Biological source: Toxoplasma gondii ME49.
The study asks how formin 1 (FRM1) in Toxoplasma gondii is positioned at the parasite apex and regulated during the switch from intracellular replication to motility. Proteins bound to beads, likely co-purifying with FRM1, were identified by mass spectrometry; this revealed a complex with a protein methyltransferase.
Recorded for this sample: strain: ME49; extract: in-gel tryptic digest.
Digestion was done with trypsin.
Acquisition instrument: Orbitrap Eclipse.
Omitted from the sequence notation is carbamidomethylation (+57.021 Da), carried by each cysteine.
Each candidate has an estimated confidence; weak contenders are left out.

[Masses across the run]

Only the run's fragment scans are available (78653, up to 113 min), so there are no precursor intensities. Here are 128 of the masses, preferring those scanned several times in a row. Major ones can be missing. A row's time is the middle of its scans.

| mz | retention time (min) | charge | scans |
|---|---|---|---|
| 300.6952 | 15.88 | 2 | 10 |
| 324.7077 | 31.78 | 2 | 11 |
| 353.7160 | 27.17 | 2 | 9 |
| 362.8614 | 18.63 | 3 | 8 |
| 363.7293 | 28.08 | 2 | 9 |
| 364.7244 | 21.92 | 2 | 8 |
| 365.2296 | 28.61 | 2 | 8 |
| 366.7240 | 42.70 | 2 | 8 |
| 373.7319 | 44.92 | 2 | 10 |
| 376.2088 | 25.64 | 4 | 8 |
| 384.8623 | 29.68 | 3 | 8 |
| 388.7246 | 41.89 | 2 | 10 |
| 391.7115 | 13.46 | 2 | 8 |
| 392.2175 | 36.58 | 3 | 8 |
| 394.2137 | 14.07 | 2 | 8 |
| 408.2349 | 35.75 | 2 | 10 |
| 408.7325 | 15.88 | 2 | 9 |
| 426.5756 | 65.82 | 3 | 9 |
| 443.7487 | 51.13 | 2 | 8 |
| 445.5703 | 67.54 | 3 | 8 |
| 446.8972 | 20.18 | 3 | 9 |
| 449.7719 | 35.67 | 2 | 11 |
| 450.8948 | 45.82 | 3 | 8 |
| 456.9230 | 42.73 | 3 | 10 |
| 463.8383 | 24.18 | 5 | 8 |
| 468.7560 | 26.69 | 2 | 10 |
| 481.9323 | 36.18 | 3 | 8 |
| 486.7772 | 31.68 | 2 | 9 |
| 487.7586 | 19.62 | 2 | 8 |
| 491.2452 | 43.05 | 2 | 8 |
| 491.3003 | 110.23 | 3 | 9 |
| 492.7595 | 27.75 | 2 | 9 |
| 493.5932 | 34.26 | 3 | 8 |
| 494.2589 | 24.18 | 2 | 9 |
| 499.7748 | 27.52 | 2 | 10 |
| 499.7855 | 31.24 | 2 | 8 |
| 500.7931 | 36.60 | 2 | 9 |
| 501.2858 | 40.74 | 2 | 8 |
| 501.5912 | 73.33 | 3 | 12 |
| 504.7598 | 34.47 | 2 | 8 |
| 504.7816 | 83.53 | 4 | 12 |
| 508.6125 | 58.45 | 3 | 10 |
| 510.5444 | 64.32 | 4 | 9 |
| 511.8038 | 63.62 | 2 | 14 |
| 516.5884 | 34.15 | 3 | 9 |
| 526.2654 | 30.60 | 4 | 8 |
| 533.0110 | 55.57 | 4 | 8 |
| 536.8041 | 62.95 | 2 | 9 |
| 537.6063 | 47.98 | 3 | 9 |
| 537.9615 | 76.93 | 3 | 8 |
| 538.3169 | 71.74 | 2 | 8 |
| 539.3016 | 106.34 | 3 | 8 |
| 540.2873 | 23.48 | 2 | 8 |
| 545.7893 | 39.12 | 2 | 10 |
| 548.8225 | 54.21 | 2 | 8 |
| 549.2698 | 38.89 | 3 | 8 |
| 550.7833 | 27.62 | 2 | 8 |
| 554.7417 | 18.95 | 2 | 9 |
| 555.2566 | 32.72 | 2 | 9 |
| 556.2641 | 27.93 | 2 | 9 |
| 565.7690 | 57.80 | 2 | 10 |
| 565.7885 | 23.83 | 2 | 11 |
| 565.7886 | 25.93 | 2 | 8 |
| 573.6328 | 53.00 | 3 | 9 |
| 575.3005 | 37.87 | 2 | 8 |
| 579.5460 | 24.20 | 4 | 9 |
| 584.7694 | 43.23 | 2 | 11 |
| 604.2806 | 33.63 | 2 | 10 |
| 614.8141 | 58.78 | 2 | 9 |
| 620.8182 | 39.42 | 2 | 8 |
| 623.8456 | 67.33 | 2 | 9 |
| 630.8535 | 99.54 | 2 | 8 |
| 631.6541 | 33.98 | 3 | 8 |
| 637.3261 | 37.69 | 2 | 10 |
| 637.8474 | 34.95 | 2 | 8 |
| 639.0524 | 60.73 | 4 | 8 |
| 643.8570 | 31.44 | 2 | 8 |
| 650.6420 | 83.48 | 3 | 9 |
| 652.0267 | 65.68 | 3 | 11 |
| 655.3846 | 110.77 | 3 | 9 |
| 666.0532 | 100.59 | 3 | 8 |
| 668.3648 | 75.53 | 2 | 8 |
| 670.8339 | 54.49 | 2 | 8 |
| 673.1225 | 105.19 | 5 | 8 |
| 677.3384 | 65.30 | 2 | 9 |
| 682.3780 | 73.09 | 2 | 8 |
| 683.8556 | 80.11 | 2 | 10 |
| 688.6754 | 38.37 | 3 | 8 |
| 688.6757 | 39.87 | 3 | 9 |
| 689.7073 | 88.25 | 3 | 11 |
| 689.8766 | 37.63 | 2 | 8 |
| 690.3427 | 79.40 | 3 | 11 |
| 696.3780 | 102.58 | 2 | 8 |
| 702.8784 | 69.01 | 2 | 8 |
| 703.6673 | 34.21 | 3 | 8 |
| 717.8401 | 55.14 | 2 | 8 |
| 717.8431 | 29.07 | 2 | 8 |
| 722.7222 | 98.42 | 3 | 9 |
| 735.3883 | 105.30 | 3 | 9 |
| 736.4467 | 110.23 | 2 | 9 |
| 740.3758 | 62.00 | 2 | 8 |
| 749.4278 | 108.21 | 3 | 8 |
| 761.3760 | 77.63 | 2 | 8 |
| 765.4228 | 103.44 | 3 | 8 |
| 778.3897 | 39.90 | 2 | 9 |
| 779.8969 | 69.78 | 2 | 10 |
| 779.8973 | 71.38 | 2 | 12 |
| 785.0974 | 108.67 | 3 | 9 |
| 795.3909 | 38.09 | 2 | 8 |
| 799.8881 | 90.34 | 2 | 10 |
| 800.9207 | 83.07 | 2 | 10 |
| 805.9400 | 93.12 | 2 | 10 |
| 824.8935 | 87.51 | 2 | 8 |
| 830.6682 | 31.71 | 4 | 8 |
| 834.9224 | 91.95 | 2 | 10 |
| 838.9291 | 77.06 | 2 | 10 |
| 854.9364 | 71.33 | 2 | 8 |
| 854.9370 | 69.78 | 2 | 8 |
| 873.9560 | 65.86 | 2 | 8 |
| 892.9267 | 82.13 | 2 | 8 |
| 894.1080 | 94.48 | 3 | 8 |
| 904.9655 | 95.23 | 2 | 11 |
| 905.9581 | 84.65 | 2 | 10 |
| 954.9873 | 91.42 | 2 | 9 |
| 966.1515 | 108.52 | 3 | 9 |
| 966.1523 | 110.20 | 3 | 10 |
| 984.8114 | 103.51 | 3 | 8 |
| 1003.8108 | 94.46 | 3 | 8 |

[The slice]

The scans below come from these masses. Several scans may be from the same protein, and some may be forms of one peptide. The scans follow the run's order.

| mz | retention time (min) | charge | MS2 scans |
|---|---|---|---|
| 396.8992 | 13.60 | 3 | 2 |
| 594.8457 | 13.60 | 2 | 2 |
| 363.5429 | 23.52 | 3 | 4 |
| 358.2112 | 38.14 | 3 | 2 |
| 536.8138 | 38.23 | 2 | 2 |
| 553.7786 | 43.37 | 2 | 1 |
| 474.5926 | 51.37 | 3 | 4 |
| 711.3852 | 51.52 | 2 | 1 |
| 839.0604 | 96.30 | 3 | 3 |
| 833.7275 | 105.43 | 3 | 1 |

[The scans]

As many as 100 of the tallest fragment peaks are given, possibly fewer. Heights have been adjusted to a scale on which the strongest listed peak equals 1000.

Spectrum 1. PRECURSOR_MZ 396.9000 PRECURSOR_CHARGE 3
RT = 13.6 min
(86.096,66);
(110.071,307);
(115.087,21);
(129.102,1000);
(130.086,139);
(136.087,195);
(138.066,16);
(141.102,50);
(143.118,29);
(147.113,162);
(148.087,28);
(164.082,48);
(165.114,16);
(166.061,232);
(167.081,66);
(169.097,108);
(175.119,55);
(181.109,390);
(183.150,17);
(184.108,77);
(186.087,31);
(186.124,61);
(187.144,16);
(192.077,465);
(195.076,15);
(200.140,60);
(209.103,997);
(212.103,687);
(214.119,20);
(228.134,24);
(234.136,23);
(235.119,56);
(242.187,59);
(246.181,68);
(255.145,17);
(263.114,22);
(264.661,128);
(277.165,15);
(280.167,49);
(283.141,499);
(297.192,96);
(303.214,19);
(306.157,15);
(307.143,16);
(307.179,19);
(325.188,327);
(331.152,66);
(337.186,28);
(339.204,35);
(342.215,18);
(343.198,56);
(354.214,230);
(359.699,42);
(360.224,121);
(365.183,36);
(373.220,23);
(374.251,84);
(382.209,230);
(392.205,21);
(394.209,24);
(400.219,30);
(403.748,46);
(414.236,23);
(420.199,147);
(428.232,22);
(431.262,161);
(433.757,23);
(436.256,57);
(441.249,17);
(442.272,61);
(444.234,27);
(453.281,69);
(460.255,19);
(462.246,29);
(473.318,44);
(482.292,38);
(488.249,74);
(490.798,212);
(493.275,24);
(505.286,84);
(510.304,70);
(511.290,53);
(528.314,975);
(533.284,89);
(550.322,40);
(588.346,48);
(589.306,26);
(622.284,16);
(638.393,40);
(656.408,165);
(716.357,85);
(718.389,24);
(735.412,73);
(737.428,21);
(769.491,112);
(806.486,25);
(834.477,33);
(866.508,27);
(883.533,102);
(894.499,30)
Matched peaks: 147.113 is y1, 246.181 is y2, 360.224 is y3, 431.262 is y4, 528.314 is y5, 264.661 is y5^2, 656.408 is y6, 769.491 is y7, 883.533 is y8, 442.272 is y8^2, 490.798 is y9^2, 373.220 is y10^3, 209.103 is b2, 306.157 is b3, 420.199 is b4, 533.284 is b5, 129.102 is y1-H2O, 130.086 is y1-NH3, 342.215 is y3-H2O, 343.198 is y3-NH3, 414.236 is y4-NH3, 511.290 is y5-NH3, 866.508 is y8-NH3, 433.757 is y8-NH3^2, 181.109 is a2, 392.205 is a4, 505.286 is a5, 141.102 is int PA-CO, 169.097 is int PA, 184.108 is int PN-CO, 186.087 is int AN, 186.124 is int NV-CO, 200.140 is int NL-CO, 212.103 is int PN, 214.119 is int NV, 228.134 is int NL, 235.119 is int HP, 242.187 is int LK, 283.141 is int PAN, 297.192 is int KPA, 325.188 is int PNL, 382.209 is int PANV, 453.281 is int PNLK, 462.246 is int HPNL, 86.096 is imm. L/I, 110.071 is imm. H
Sequences that fit:
#1 AHPNLKPANVK	very strong

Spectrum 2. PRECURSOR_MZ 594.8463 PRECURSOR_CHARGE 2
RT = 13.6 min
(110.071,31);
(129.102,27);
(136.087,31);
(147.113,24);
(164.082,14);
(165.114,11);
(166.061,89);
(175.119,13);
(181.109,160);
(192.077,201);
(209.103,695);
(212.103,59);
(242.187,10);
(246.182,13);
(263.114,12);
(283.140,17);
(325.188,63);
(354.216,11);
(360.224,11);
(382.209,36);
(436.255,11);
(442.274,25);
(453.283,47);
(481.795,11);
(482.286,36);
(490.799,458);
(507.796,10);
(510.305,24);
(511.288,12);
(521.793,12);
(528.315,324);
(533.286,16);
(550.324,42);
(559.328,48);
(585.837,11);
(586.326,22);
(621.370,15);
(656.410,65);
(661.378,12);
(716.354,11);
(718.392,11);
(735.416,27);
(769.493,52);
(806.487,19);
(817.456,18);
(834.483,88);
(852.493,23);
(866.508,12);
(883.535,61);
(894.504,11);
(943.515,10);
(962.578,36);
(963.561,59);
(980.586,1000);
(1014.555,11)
The same neutral mass as scan 1, at another charge and at about the same time. Recurring here: that scan's y2, y3, y5, y6, y7, y8, y8^2 and y9^2.
Matched peaks: 147.113 is y1, 246.182 is y2, 360.224 is y3, 528.315 is y5, 656.410 is y6, 769.493 is y7, 883.535 is y8, 442.274 is y8^2, 980.586 is y9, 490.799 is y9^2, 559.328 is y10^2, 209.103 is b2, 533.286 is b5, 661.378 is b6, 943.515 is b9, 521.793 is b10^2, 129.102 is y1-H2O, 511.288 is y5-NH3, 866.508 is y8-NH3, 963.561 is y9-NH3, 482.286 is y9-NH3^2, 181.109 is a2, 585.837 is prec-H2O^2, 212.103 is int PN, 242.187 is int LK, 283.140 is int PAN, 325.188 is int PNL, 382.209 is int PANV, 453.283 is int PNLK, 621.370 is int PNLKPA, 110.071 is imm. H
Sequences that fit:
#1 AHPNLKPANVK	very strong

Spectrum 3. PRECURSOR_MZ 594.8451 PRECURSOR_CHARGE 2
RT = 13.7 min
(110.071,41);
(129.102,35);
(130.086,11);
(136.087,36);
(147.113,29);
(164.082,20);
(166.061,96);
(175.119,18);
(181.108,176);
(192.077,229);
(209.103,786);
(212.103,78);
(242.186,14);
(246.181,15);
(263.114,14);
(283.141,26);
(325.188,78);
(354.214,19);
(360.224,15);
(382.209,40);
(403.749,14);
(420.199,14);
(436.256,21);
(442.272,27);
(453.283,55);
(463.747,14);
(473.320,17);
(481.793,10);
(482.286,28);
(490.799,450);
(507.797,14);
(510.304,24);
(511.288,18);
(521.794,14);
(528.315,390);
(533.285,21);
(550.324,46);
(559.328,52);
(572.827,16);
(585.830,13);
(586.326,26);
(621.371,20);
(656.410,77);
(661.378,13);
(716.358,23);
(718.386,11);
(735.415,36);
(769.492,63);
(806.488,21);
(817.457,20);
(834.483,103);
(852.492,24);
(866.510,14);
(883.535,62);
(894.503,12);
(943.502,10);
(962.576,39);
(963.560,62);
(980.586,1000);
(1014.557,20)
The same precursor as scan 2 and at about the same time. The peaks in common include that scan's y5, y6, y7, y8, y8^2, y9, y9^2 and y10^2.
Matched peaks: 147.113 is y1, 246.181 is y2, 360.224 is y3, 528.315 is y5, 656.410 is y6, 769.492 is y7, 883.535 is y8, 442.272 is y8^2, 980.586 is y9, 490.799 is y9^2, 559.328 is y10^2, 209.103 is b2, 420.199 is b4, 533.285 is b5, 661.378 is b6, 521.794 is b10^2, 129.102 is y1-H2O, 130.086 is y1-NH3, 511.288 is y5-NH3, 866.510 is y8-NH3, 963.560 is y9-NH3, 482.286 is y9-NH3^2, 463.747 is b9-NH3^2, 181.108 is a2, 212.103 is int PN, 242.186 is int LK, 283.141 is int PAN, 325.188 is int PNL, 382.209 is int PANV, 453.283 is int PNLK, 621.371 is int PNLKPA, 110.071 is imm. H
Sequences that fit:
#1 AHPNLKPANVK	very strong

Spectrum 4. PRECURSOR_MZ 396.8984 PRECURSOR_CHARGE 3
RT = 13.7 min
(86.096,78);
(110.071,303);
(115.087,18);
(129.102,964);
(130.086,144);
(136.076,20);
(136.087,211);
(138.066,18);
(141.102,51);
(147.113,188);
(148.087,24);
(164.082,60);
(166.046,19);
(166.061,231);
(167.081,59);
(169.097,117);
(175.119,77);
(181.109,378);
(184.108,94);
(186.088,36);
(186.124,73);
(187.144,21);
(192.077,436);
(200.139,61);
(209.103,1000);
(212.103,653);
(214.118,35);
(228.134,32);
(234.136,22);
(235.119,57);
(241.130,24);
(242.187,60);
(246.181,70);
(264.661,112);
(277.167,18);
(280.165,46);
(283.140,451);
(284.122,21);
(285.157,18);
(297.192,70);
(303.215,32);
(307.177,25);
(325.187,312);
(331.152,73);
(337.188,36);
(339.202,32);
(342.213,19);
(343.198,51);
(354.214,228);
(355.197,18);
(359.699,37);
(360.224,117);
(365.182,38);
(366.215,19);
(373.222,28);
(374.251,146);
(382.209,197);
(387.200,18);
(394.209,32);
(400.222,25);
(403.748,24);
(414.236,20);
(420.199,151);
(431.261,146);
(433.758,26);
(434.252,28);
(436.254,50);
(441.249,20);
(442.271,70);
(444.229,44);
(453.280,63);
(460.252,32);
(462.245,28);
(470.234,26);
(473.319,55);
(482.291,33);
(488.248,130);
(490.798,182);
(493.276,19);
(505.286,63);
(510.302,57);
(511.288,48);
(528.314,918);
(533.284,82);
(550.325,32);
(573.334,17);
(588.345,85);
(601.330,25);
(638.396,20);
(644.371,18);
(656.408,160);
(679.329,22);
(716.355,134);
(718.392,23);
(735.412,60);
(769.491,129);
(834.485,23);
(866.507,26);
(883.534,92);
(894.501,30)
The same neutral mass as scan 3, at another charge and at about the same time. Recurring here: that scan's y2, y3, y5, y6, y7, y8, y8^2 and y9^2.
Matched peaks: 147.113 is y1, 246.181 is y2, 360.224 is y3, 431.261 is y4, 528.314 is y5, 264.661 is y5^2, 656.408 is y6, 769.491 is y7, 883.534 is y8, 442.271 is y8^2, 490.798 is y9^2, 373.222 is y10^3, 209.103 is b2, 420.199 is b4, 533.284 is b5, 129.102 is y1-H2O, 130.086 is y1-NH3, 342.213 is y3-H2O, 343.198 is y3-NH3, 414.236 is y4-NH3, 511.288 is y5-NH3, 866.507 is y8-NH3, 433.758 is y8-NH3^2, 181.109 is a2, 505.286 is a5, 141.102 is int PA-CO, 169.097 is int PA, 184.108 is int PN-CO, 186.088 is int AN, 186.124 is int NV-CO, 200.139 is int NL-CO, 212.103 is int PN, 214.118 is int NV, 228.134 is int NL, 235.119 is int HP, 242.187 is int LK, 283.140 is int PAN, 285.157 is int ANV, 297.192 is int KPA, 325.187 is int PNL, 382.209 is int PANV, 453.280 is int PNLK, 462.245 is int HPNL, 86.096 is imm. L/I, 110.071 is imm. H
Sequences that fit:
#1 AHPNLKPANVK	very strong

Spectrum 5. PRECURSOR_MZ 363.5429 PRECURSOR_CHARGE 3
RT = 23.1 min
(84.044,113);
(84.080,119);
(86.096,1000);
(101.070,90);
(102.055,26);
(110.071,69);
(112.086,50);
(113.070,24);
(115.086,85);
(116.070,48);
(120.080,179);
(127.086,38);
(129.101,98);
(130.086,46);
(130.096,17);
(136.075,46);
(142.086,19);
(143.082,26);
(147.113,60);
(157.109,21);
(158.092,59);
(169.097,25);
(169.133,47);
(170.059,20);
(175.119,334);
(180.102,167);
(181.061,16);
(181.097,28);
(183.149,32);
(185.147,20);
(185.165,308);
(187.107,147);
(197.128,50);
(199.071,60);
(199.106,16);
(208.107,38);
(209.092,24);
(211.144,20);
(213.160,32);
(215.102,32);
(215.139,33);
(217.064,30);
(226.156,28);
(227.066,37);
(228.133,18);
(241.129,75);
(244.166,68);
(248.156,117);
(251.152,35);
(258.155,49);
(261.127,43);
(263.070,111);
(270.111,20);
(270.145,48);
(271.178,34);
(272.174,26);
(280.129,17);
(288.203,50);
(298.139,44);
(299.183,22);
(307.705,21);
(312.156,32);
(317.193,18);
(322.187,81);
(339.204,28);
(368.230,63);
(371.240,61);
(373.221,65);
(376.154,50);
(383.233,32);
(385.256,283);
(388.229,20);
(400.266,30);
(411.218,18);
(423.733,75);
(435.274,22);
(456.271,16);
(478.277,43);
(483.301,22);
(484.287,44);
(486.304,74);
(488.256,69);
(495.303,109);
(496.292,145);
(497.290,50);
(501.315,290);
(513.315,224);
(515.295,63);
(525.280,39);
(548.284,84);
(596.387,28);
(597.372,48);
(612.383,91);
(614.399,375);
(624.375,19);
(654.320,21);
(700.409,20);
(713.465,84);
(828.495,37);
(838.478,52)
Matched peaks: 147.113 is y1, 244.166 is y2, 400.266 is y3, 501.315 is y4, 614.399 is y5, 307.705 is y5^2, 713.465 is y6, 828.495 is y7, 261.127 is b2, 376.154 is b3, 129.101 is y1-H2O, 130.086 is y1-NH3, 226.156 is y2-H2O, 483.301 is y4-H2O, 484.287 is y4-NH3, 596.387 is y5-H2O, 597.372 is y5-NH3, 197.128 is b2-CH4SO, 312.156 is b3-CH4SO, 371.240 is int LTR, 84.080 is imm. K-NH3, 86.096 is imm. L/I, 112.086 is imm. R-NH3
Sequences that fit:
#1 LM[+15.9949]DVLTRPK	very strong

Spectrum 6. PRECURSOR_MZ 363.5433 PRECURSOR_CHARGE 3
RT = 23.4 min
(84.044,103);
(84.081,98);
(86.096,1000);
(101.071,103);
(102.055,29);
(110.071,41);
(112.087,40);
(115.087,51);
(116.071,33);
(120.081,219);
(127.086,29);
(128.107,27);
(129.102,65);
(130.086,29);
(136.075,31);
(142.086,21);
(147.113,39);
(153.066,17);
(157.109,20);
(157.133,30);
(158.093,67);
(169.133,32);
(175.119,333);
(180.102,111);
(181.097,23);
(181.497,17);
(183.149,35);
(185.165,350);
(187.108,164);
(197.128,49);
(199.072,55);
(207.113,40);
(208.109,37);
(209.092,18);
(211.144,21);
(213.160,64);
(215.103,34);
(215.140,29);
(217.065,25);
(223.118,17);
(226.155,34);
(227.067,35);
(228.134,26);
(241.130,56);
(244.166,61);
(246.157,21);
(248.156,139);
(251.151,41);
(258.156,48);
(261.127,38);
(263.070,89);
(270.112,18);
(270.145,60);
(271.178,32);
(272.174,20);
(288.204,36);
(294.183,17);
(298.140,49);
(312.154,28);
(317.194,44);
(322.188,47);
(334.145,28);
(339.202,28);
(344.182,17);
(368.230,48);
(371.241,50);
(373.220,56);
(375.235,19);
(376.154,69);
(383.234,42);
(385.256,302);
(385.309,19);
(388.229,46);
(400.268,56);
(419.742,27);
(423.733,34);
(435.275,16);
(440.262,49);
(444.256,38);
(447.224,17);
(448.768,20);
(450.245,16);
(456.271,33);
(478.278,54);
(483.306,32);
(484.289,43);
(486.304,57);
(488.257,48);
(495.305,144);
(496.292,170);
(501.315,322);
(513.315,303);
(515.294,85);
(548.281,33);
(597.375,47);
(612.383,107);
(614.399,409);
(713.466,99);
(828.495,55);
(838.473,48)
The same precursor as scan 5 and at about the same time. Shared peaks include that scan's b3, y1, y2, y3, y4, y5, y6 and y7.
Matched peaks: 147.113 is y1, 244.166 is y2, 400.268 is y3, 501.315 is y4, 614.399 is y5, 713.466 is y6, 828.495 is y7, 261.127 is b2, 376.154 is b3, 129.102 is y1-H2O, 130.086 is y1-NH3, 226.155 is y2-H2O, 483.306 is y4-H2O, 484.289 is y4-NH3, 597.375 is y5-NH3, 197.128 is b2-CH4SO, 312.154 is b3-CH4SO, 371.241 is int LTR, 84.081 is imm. K-NH3, 86.096 is imm. L/I, 112.087 is imm. R-NH3
Sequences that fit:
#1 LM[+15.9949]DVLTRPK	very strong

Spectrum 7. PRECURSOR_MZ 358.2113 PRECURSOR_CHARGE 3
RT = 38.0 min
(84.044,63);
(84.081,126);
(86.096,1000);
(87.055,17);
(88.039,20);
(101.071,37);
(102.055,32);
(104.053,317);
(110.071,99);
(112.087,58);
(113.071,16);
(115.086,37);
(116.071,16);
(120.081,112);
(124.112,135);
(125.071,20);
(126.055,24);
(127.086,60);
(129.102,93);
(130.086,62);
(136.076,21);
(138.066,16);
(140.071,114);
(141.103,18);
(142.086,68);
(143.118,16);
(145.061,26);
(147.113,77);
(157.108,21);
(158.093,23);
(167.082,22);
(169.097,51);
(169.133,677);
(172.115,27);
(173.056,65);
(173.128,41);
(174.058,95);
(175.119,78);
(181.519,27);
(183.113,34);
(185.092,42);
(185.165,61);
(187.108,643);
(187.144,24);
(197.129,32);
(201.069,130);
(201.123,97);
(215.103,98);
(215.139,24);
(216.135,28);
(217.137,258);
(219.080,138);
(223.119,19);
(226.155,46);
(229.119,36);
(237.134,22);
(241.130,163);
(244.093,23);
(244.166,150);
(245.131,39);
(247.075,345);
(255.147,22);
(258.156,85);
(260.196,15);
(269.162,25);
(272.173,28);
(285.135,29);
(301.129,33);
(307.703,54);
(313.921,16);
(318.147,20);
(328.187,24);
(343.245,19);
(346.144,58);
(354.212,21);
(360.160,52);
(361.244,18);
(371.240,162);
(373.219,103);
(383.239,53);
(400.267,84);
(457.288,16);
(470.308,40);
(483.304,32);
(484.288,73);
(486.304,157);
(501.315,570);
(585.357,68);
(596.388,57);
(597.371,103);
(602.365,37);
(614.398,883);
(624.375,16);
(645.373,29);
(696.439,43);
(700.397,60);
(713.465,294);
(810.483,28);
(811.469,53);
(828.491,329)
Relative to scan 5, the neutral mass is about 15.99 Da lighter. Recurring here: scan 5's y1, y2, y3, y4, y5, y5^2, y6 and y7. Shifted by that mass: that scan's b2 to 245.131, b3 to 360.160.
Matched peaks: 147.113 is y1, 244.166 is y2, 400.267 is y3, 501.315 is y4, 614.398 is y5, 307.703 is y5^2, 713.465 is y6, 828.491 is y7, 245.131 is b2, 360.160 is b3, 129.102 is y1-H2O, 130.086 is y1-NH3, 226.155 is y2-H2O, 383.239 is y3-NH3, 483.304 is y4-H2O, 484.288 is y4-NH3, 596.388 is y5-H2O, 597.371 is y5-NH3, 696.439 is y6-NH3, 810.483 is y7-H2O, 811.469 is y7-NH3, 217.137 is a2, 187.108 is int DV-CO, 187.144 is int LT-CO, 197.129 is int LT-H2O, 215.103 is int DV, 215.139 is int LT, 219.080 is int MD-CO, 247.075 is int MD, 258.156 is int TR, 328.187 is int DVL, 346.144 is int MDV, 371.240 is int LTR, 470.308 is int VLTR, 84.081 is imm. K-NH3, 86.096 is imm. L/I, 88.039 is imm. D, 104.053 is imm. M, 112.087 is imm. R-NH3
Sequences that fit:
#1 LMDVLTRPK	very strong

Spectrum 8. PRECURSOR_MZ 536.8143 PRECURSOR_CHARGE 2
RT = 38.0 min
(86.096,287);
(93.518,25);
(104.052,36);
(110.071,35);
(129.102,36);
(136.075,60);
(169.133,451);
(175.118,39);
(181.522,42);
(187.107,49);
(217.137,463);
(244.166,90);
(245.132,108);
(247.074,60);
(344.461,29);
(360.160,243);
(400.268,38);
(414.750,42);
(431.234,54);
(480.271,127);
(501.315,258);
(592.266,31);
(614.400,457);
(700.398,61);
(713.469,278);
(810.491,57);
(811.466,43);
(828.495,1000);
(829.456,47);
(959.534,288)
Same neutral mass as scan 7, in a different charge state and at about the same time. Shared peaks include scan 7's b2, b3, y2, y3, y4, y5, y6 and y7.
Matched peaks: 244.166 is y2, 400.268 is y3, 501.315 is y4, 614.400 is y5, 713.469 is y6, 828.495 is y7, 414.750 is y7^2, 959.534 is y8, 480.271 is y8^2, 245.132 is b2, 360.160 is b3, 829.456 is b7, 129.102 is y1-H2O, 810.491 is y7-H2O, 811.466 is y7-NH3, 217.137 is a2, 247.074 is int MD, 86.096 is imm. L/I, 104.052 is imm. M
Sequences that fit:
#1 LMDVLTRPK	very strong

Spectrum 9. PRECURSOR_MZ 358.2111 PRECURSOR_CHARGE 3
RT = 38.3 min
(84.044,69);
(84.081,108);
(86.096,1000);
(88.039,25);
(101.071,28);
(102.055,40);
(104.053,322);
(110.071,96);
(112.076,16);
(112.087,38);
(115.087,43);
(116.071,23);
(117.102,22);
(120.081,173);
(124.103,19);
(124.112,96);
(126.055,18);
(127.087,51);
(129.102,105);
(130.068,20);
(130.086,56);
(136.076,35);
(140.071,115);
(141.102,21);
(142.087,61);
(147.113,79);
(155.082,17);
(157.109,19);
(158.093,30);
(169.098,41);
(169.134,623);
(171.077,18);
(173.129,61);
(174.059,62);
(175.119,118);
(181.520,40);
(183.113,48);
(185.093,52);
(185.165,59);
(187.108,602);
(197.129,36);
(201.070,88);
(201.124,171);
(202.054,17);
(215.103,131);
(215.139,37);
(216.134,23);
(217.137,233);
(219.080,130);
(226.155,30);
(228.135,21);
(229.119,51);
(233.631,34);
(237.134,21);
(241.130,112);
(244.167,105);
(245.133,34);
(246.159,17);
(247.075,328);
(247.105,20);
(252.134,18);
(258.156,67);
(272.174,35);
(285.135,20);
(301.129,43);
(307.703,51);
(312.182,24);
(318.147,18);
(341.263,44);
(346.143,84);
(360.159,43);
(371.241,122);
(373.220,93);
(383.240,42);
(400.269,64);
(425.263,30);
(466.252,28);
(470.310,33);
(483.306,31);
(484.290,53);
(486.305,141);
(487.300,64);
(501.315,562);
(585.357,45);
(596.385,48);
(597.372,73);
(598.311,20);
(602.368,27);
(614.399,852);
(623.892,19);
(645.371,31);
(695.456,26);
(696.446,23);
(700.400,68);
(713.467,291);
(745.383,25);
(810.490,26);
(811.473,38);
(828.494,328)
Same precursor as scan 7 and at about the same time. Shared peaks include scan 7's y1, y2, y3, y4, y5, y5^2, y6 and y7.
Matched peaks: 147.113 is y1, 244.167 is y2, 400.269 is y3, 501.315 is y4, 614.399 is y5, 307.703 is y5^2, 713.467 is y6, 828.494 is y7, 245.133 is b2, 360.159 is b3, 129.102 is y1-H2O, 130.086 is y1-NH3, 226.155 is y2-H2O, 383.240 is y3-NH3, 483.306 is y4-H2O, 484.290 is y4-NH3, 596.385 is y5-H2O, 597.372 is y5-NH3, 695.456 is y6-H2O, 696.446 is y6-NH3, 810.490 is y7-H2O, 811.473 is y7-NH3, 217.137 is a2, 187.108 is int DV-CO, 197.129 is int LT-H2O, 215.103 is int DV, 215.139 is int LT, 219.080 is int MD-CO, 247.075 is int MD, 258.156 is int TR, 346.143 is int MDV, 371.241 is int LTR, 470.310 is int VLTR, 84.081 is imm. K-NH3, 86.096 is imm. L/I, 88.039 is imm. D, 104.053 is imm. M, 112.087 is imm. R-NH3
Sequences that fit:
#1 LMDVLTRPK	very strong

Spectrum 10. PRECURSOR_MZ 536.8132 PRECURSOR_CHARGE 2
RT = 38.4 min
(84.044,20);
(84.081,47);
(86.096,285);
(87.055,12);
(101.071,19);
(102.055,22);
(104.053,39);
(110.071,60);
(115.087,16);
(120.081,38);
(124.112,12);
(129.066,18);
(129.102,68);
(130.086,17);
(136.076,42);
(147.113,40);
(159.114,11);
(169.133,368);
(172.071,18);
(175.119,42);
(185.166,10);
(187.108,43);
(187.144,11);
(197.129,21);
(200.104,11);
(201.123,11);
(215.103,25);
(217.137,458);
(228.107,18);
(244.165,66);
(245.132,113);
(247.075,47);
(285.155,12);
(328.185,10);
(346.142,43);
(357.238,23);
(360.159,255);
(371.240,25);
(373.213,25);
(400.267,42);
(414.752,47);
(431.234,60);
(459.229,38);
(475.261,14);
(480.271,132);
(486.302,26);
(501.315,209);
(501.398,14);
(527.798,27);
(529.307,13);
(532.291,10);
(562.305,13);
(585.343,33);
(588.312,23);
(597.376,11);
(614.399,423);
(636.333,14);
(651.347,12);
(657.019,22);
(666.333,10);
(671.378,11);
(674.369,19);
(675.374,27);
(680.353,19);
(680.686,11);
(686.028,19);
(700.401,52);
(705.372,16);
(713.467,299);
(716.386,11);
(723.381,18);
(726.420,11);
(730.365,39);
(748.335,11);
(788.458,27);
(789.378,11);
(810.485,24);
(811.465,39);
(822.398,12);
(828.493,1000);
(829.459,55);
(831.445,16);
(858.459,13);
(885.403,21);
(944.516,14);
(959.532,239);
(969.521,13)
The same neutral mass as scan 7, at another charge and at about the same time. Shared peaks include that scan's b3, y1, y2, y3, y4, y5, y6 and y7.
Matched peaks: 147.113 is y1, 244.165 is y2, 400.267 is y3, 501.315 is y4, 614.399 is y5, 713.467 is y6, 357.238 is y6^2, 828.493 is y7, 414.752 is y7^2, 959.532 is y8, 480.271 is y8^2, 245.132 is b2, 360.159 is b3, 459.229 is b4, 829.459 is b7, 129.102 is y1-H2O, 130.086 is y1-NH3, 597.376 is y5-NH3, 810.485 is y7-H2O, 217.137 is a2, 431.234 is a4, 187.108 is int DV-CO, 215.103 is int DV, 247.075 is int MD, 328.185 is int DVL, 346.142 is int MDV, 371.240 is int LTR, 84.081 is imm. K-NH3, 86.096 is imm. L/I, 104.053 is imm. M
Sequences that fit:
#1 LMDVLTRPK	very strong

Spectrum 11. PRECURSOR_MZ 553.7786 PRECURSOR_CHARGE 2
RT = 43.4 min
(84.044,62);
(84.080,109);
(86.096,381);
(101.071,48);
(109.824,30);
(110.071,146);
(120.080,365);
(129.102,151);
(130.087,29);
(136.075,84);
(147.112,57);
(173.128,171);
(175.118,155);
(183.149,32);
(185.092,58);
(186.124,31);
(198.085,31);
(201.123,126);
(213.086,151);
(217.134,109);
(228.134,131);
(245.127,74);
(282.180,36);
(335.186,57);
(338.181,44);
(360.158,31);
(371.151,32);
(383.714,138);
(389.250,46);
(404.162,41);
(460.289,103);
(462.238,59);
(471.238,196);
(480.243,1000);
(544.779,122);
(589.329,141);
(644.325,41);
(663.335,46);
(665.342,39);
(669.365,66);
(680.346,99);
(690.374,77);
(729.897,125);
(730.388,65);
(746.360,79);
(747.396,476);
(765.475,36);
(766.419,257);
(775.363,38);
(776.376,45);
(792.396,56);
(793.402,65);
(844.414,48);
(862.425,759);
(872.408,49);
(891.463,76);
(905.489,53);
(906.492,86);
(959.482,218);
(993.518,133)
Matched peaks: 175.118 is y1, 389.250 is y3, 460.289 is y4, 589.329 is y5, 690.374 is y6, 747.396 is y7, 862.425 is y8, 959.482 is y9, 480.243 is y9^2, 245.127 is b2, 360.158 is b3, 844.414 is y8-H2O, 471.238 is y9-H2O^2, 217.134 is a2, 544.779 is prec-H2O^2, 185.092 is int PD-CO, 213.086 is int PD, 84.044 is imm. E-H2O, 86.096 is imm. L/I, 120.080 is imm. F
Sequences that fit:
#1 FPDGTEATLR	very strong

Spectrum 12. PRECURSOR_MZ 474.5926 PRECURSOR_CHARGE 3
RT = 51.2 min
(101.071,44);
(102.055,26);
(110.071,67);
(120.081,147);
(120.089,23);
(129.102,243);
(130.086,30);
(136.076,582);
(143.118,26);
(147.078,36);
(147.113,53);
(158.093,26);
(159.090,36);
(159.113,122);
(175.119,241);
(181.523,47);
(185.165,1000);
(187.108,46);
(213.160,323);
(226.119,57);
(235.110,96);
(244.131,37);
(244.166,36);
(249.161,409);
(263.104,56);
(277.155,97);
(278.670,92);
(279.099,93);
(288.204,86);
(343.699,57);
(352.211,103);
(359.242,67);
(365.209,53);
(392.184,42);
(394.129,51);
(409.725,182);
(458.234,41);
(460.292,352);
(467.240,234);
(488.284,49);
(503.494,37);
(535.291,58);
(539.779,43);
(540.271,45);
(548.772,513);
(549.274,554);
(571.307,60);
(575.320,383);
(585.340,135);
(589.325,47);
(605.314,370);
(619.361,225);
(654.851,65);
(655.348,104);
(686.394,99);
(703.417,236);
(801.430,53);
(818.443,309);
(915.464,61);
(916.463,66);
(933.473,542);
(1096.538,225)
Matched peaks: 175.119 is y1, 288.204 is y2, 359.242 is y3, 460.292 is y4, 575.320 is y5, 703.417 is y6, 352.211 is y6^2, 818.443 is y7, 409.725 is y7^2, 933.473 is y8, 467.240 is y8^2, 1096.538 is y9, 548.772 is y9^2, 605.314 is y10^2, 654.851 is y11^2, 213.160 is b2, 158.093 is y1-NH3, 686.394 is y6-NH3, 343.699 is y6-NH3^2, 915.464 is y8-H2O, 458.234 is y8-H2O^2, 185.165 is a2, 244.131 is int DK, 249.161 is int LY-CO, 277.155 is int LY, 279.099 is int YD, 392.184 is int LYD, 394.129 is int YDD, 136.076 is imm. Y, 549.274 is y9^2 13C, 916.463 is y8-H2O 13C
Sequences that fit:
#1 LVLYDDKDTALR	very strong

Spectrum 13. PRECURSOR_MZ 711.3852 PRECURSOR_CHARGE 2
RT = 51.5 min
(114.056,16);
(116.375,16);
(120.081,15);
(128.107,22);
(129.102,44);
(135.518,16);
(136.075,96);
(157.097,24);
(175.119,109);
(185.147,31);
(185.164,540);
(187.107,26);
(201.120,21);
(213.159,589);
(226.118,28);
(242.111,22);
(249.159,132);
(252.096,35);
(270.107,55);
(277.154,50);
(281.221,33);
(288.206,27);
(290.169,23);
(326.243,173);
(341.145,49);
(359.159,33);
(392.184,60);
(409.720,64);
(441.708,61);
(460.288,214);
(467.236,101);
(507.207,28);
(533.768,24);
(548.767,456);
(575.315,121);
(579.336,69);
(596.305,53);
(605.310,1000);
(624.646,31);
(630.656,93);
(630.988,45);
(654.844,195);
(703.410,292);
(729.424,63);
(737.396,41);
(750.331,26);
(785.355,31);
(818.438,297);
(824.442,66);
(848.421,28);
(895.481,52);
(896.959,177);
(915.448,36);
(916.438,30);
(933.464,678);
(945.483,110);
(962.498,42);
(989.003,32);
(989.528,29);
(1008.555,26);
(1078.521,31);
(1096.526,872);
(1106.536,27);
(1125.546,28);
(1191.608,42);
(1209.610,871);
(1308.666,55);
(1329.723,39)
Same neutral mass as scan 12, at another charge and at about the same time. The peaks in common include that scan's y7, y7^2, y8, y8^2, y9, y9^2, y10^2 and y11^2.
Matched peaks: 175.119 is y1, 288.206 is y2, 460.288 is y4, 575.315 is y5, 703.410 is y6, 818.438 is y7, 409.720 is y7^2, 933.464 is y8, 467.236 is y8^2, 1096.526 is y9, 548.767 is y9^2, 1209.610 is y10, 605.310 is y10^2, 654.844 is y11^2, 213.159 is b2, 326.243 is b3, 915.448 is y8-H2O, 916.438 is y8-NH3, 1078.521 is y9-H2O, 1191.608 is y10-H2O, 596.305 is y10-H2O^2, 185.164 is a2, 249.159 is int LY-CO, 277.154 is int LY, 359.159 is int DDK, 392.184 is int LYD, 507.207 is int LYDD, 136.075 is imm. Y
Sequences that fit:
#1 LVLYDDKDTALR	very strong

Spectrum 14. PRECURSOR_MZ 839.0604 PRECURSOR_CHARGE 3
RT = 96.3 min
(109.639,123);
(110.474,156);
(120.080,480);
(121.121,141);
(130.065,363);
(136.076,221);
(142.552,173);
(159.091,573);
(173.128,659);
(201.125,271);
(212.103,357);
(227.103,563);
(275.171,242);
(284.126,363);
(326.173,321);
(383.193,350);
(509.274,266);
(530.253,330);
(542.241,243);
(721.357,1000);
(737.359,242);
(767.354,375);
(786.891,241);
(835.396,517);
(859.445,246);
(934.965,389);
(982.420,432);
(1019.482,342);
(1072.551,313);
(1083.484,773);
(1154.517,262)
Matched peaks: 275.171 is y2, 509.274 is y4, 721.357 is y6, 835.396 is y7, 982.420 is y8, 1083.484 is y9, 542.241 is y9^2, 1154.517 is y10, 201.125 is b2, 1019.482 is y9-CH4SO, 767.354 is y13-H2O^2, 859.445 is b8-H2O, 173.128 is a2, 212.103 is int PN, 227.103 is int PE, 284.126 is int GPE, 326.173 is int PEV, 383.193 is int GPEV, 120.080 is imm. F, 136.076 is imm. Y, 159.091 is imm. W
Sequences that fit:
#1 SIFGPEVFSPNWATM[+15.9949]NPDAYQK	strong

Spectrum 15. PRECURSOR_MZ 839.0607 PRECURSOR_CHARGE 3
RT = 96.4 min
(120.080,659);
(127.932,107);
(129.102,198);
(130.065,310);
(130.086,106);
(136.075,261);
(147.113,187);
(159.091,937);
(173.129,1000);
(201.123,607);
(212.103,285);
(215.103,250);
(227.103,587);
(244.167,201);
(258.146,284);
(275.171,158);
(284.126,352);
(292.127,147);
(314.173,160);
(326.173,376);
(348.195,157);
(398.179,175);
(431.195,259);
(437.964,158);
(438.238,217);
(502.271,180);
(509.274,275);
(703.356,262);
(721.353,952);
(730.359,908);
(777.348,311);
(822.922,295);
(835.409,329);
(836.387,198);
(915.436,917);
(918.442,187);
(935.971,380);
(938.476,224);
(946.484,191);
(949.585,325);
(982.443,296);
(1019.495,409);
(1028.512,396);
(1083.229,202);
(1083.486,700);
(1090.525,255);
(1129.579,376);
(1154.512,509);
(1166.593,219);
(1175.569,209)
The same precursor as scan 14 and at about the same time. The peaks in common include scan 14's b2, y2, y4, y6, y7, y9 and y10.
Matched peaks: 147.113 is y1, 275.171 is y2, 438.238 is y3, 509.274 is y4, 721.353 is y6, 835.409 is y7, 982.443 is y8, 1083.486 is y9, 1154.512 is y10, 201.123 is b2, 348.195 is b3, 502.271 is b5, 1175.569 is b11, 129.102 is y1-H2O, 130.086 is y1-NH3, 258.146 is y2-NH3, 918.442 is y8-CH4SO, 1090.525 is y10-CH4SO, 946.484 is b9-H2O, 173.129 is a2, 212.103 is int PN, 227.103 is int PE, 284.126 is int GPE, 326.173 is int PEV, 431.195 is int FGPE, 120.080 is imm. F, 136.075 is imm. Y, 159.091 is imm. W
Sequences that fit:
#1 SIFGPEVFSPNWATM[+15.9949]NPDAYQK	very strong

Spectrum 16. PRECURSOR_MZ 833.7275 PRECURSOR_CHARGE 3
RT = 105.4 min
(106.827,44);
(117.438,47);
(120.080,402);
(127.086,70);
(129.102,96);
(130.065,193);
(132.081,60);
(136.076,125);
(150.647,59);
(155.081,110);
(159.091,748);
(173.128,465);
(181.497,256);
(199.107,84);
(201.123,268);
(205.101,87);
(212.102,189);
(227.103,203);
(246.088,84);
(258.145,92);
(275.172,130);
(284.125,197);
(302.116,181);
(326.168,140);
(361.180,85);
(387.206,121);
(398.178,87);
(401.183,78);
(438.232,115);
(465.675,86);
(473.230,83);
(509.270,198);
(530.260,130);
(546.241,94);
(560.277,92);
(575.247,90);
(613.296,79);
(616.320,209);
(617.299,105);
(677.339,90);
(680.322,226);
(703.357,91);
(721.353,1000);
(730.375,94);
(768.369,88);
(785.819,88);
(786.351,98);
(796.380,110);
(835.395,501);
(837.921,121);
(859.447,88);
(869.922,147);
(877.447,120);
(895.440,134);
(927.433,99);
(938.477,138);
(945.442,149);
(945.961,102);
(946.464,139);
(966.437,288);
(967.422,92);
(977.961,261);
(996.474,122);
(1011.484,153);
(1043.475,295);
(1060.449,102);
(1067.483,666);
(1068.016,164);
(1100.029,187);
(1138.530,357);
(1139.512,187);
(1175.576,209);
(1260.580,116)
Relative to scan 14, this peptide measures about 16.00 Da lighter. Shared peaks include scan 14's b2, y2, y4, y6 and y7. Moved by the same mass: scan 14's y8 to 966.437, y9 to 1067.483, y10 to 1138.530.
Matched peaks: 275.172 is y2, 438.232 is y3, 509.270 is y4, 721.353 is y6, 361.180 is y6^2, 835.395 is y7, 966.437 is y8, 1067.483 is y9, 1138.530 is y10, 201.123 is b2, 730.375 is b7, 877.447 is b8, 1175.576 is b11, 129.102 is y1-H2O, 258.145 is y2-NH3, 387.206 is b4-H2O, 613.296 is b6-H2O, 946.464 is b9-H2O, 173.128 is a2, 127.086 is int GP-CO, 155.081 is int GP, 199.107 is int PE-CO, 212.102 is int PN, 227.103 is int PE, 284.125 is int GPE, 560.277 is int PEVFS, 575.247 is int PDAYQ, 120.080 is imm. F, 136.076 is imm. Y, 159.091 is imm. W
Sequences that fit:
#1 SIFGPEVFSPNWATMNPDAYQK	very strong

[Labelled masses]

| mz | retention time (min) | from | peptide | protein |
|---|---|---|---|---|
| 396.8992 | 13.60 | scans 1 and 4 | AHPNLKPANVK | RON8 |
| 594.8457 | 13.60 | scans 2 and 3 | AHPNLKPANVK | RON8 |
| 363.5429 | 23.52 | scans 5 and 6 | LM[+15.9949]DVLTRPK | RON8 |
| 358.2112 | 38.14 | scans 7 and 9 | LMDVLTRPK | RON8 |
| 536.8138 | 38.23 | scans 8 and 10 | LMDVLTRPK | RON8 |
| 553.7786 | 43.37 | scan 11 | FPDGTEATLR | RON8 |
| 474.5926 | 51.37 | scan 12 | LVLYDDKDTALR | RON8 |
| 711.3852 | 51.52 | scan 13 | LVLYDDKDTALR | RON8 |
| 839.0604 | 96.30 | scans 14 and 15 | SIFGPEVFSPNWATM[+15.9949]NPDAYQK | RON8 |
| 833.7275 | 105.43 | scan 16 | SIFGPEVFSPNWATMNPDAYQK | RON8 |

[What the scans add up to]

- Scans 1, 2, 3, 4, 5, 6, 7, 8, 9, 10, 11, 12, 13, 14, 15 and 16: 5 peptides of Rhoptry neck protein RON8 (RON8, S8F1T4). These scans cover residues 845-885 and 927-949 of its 2980 residues.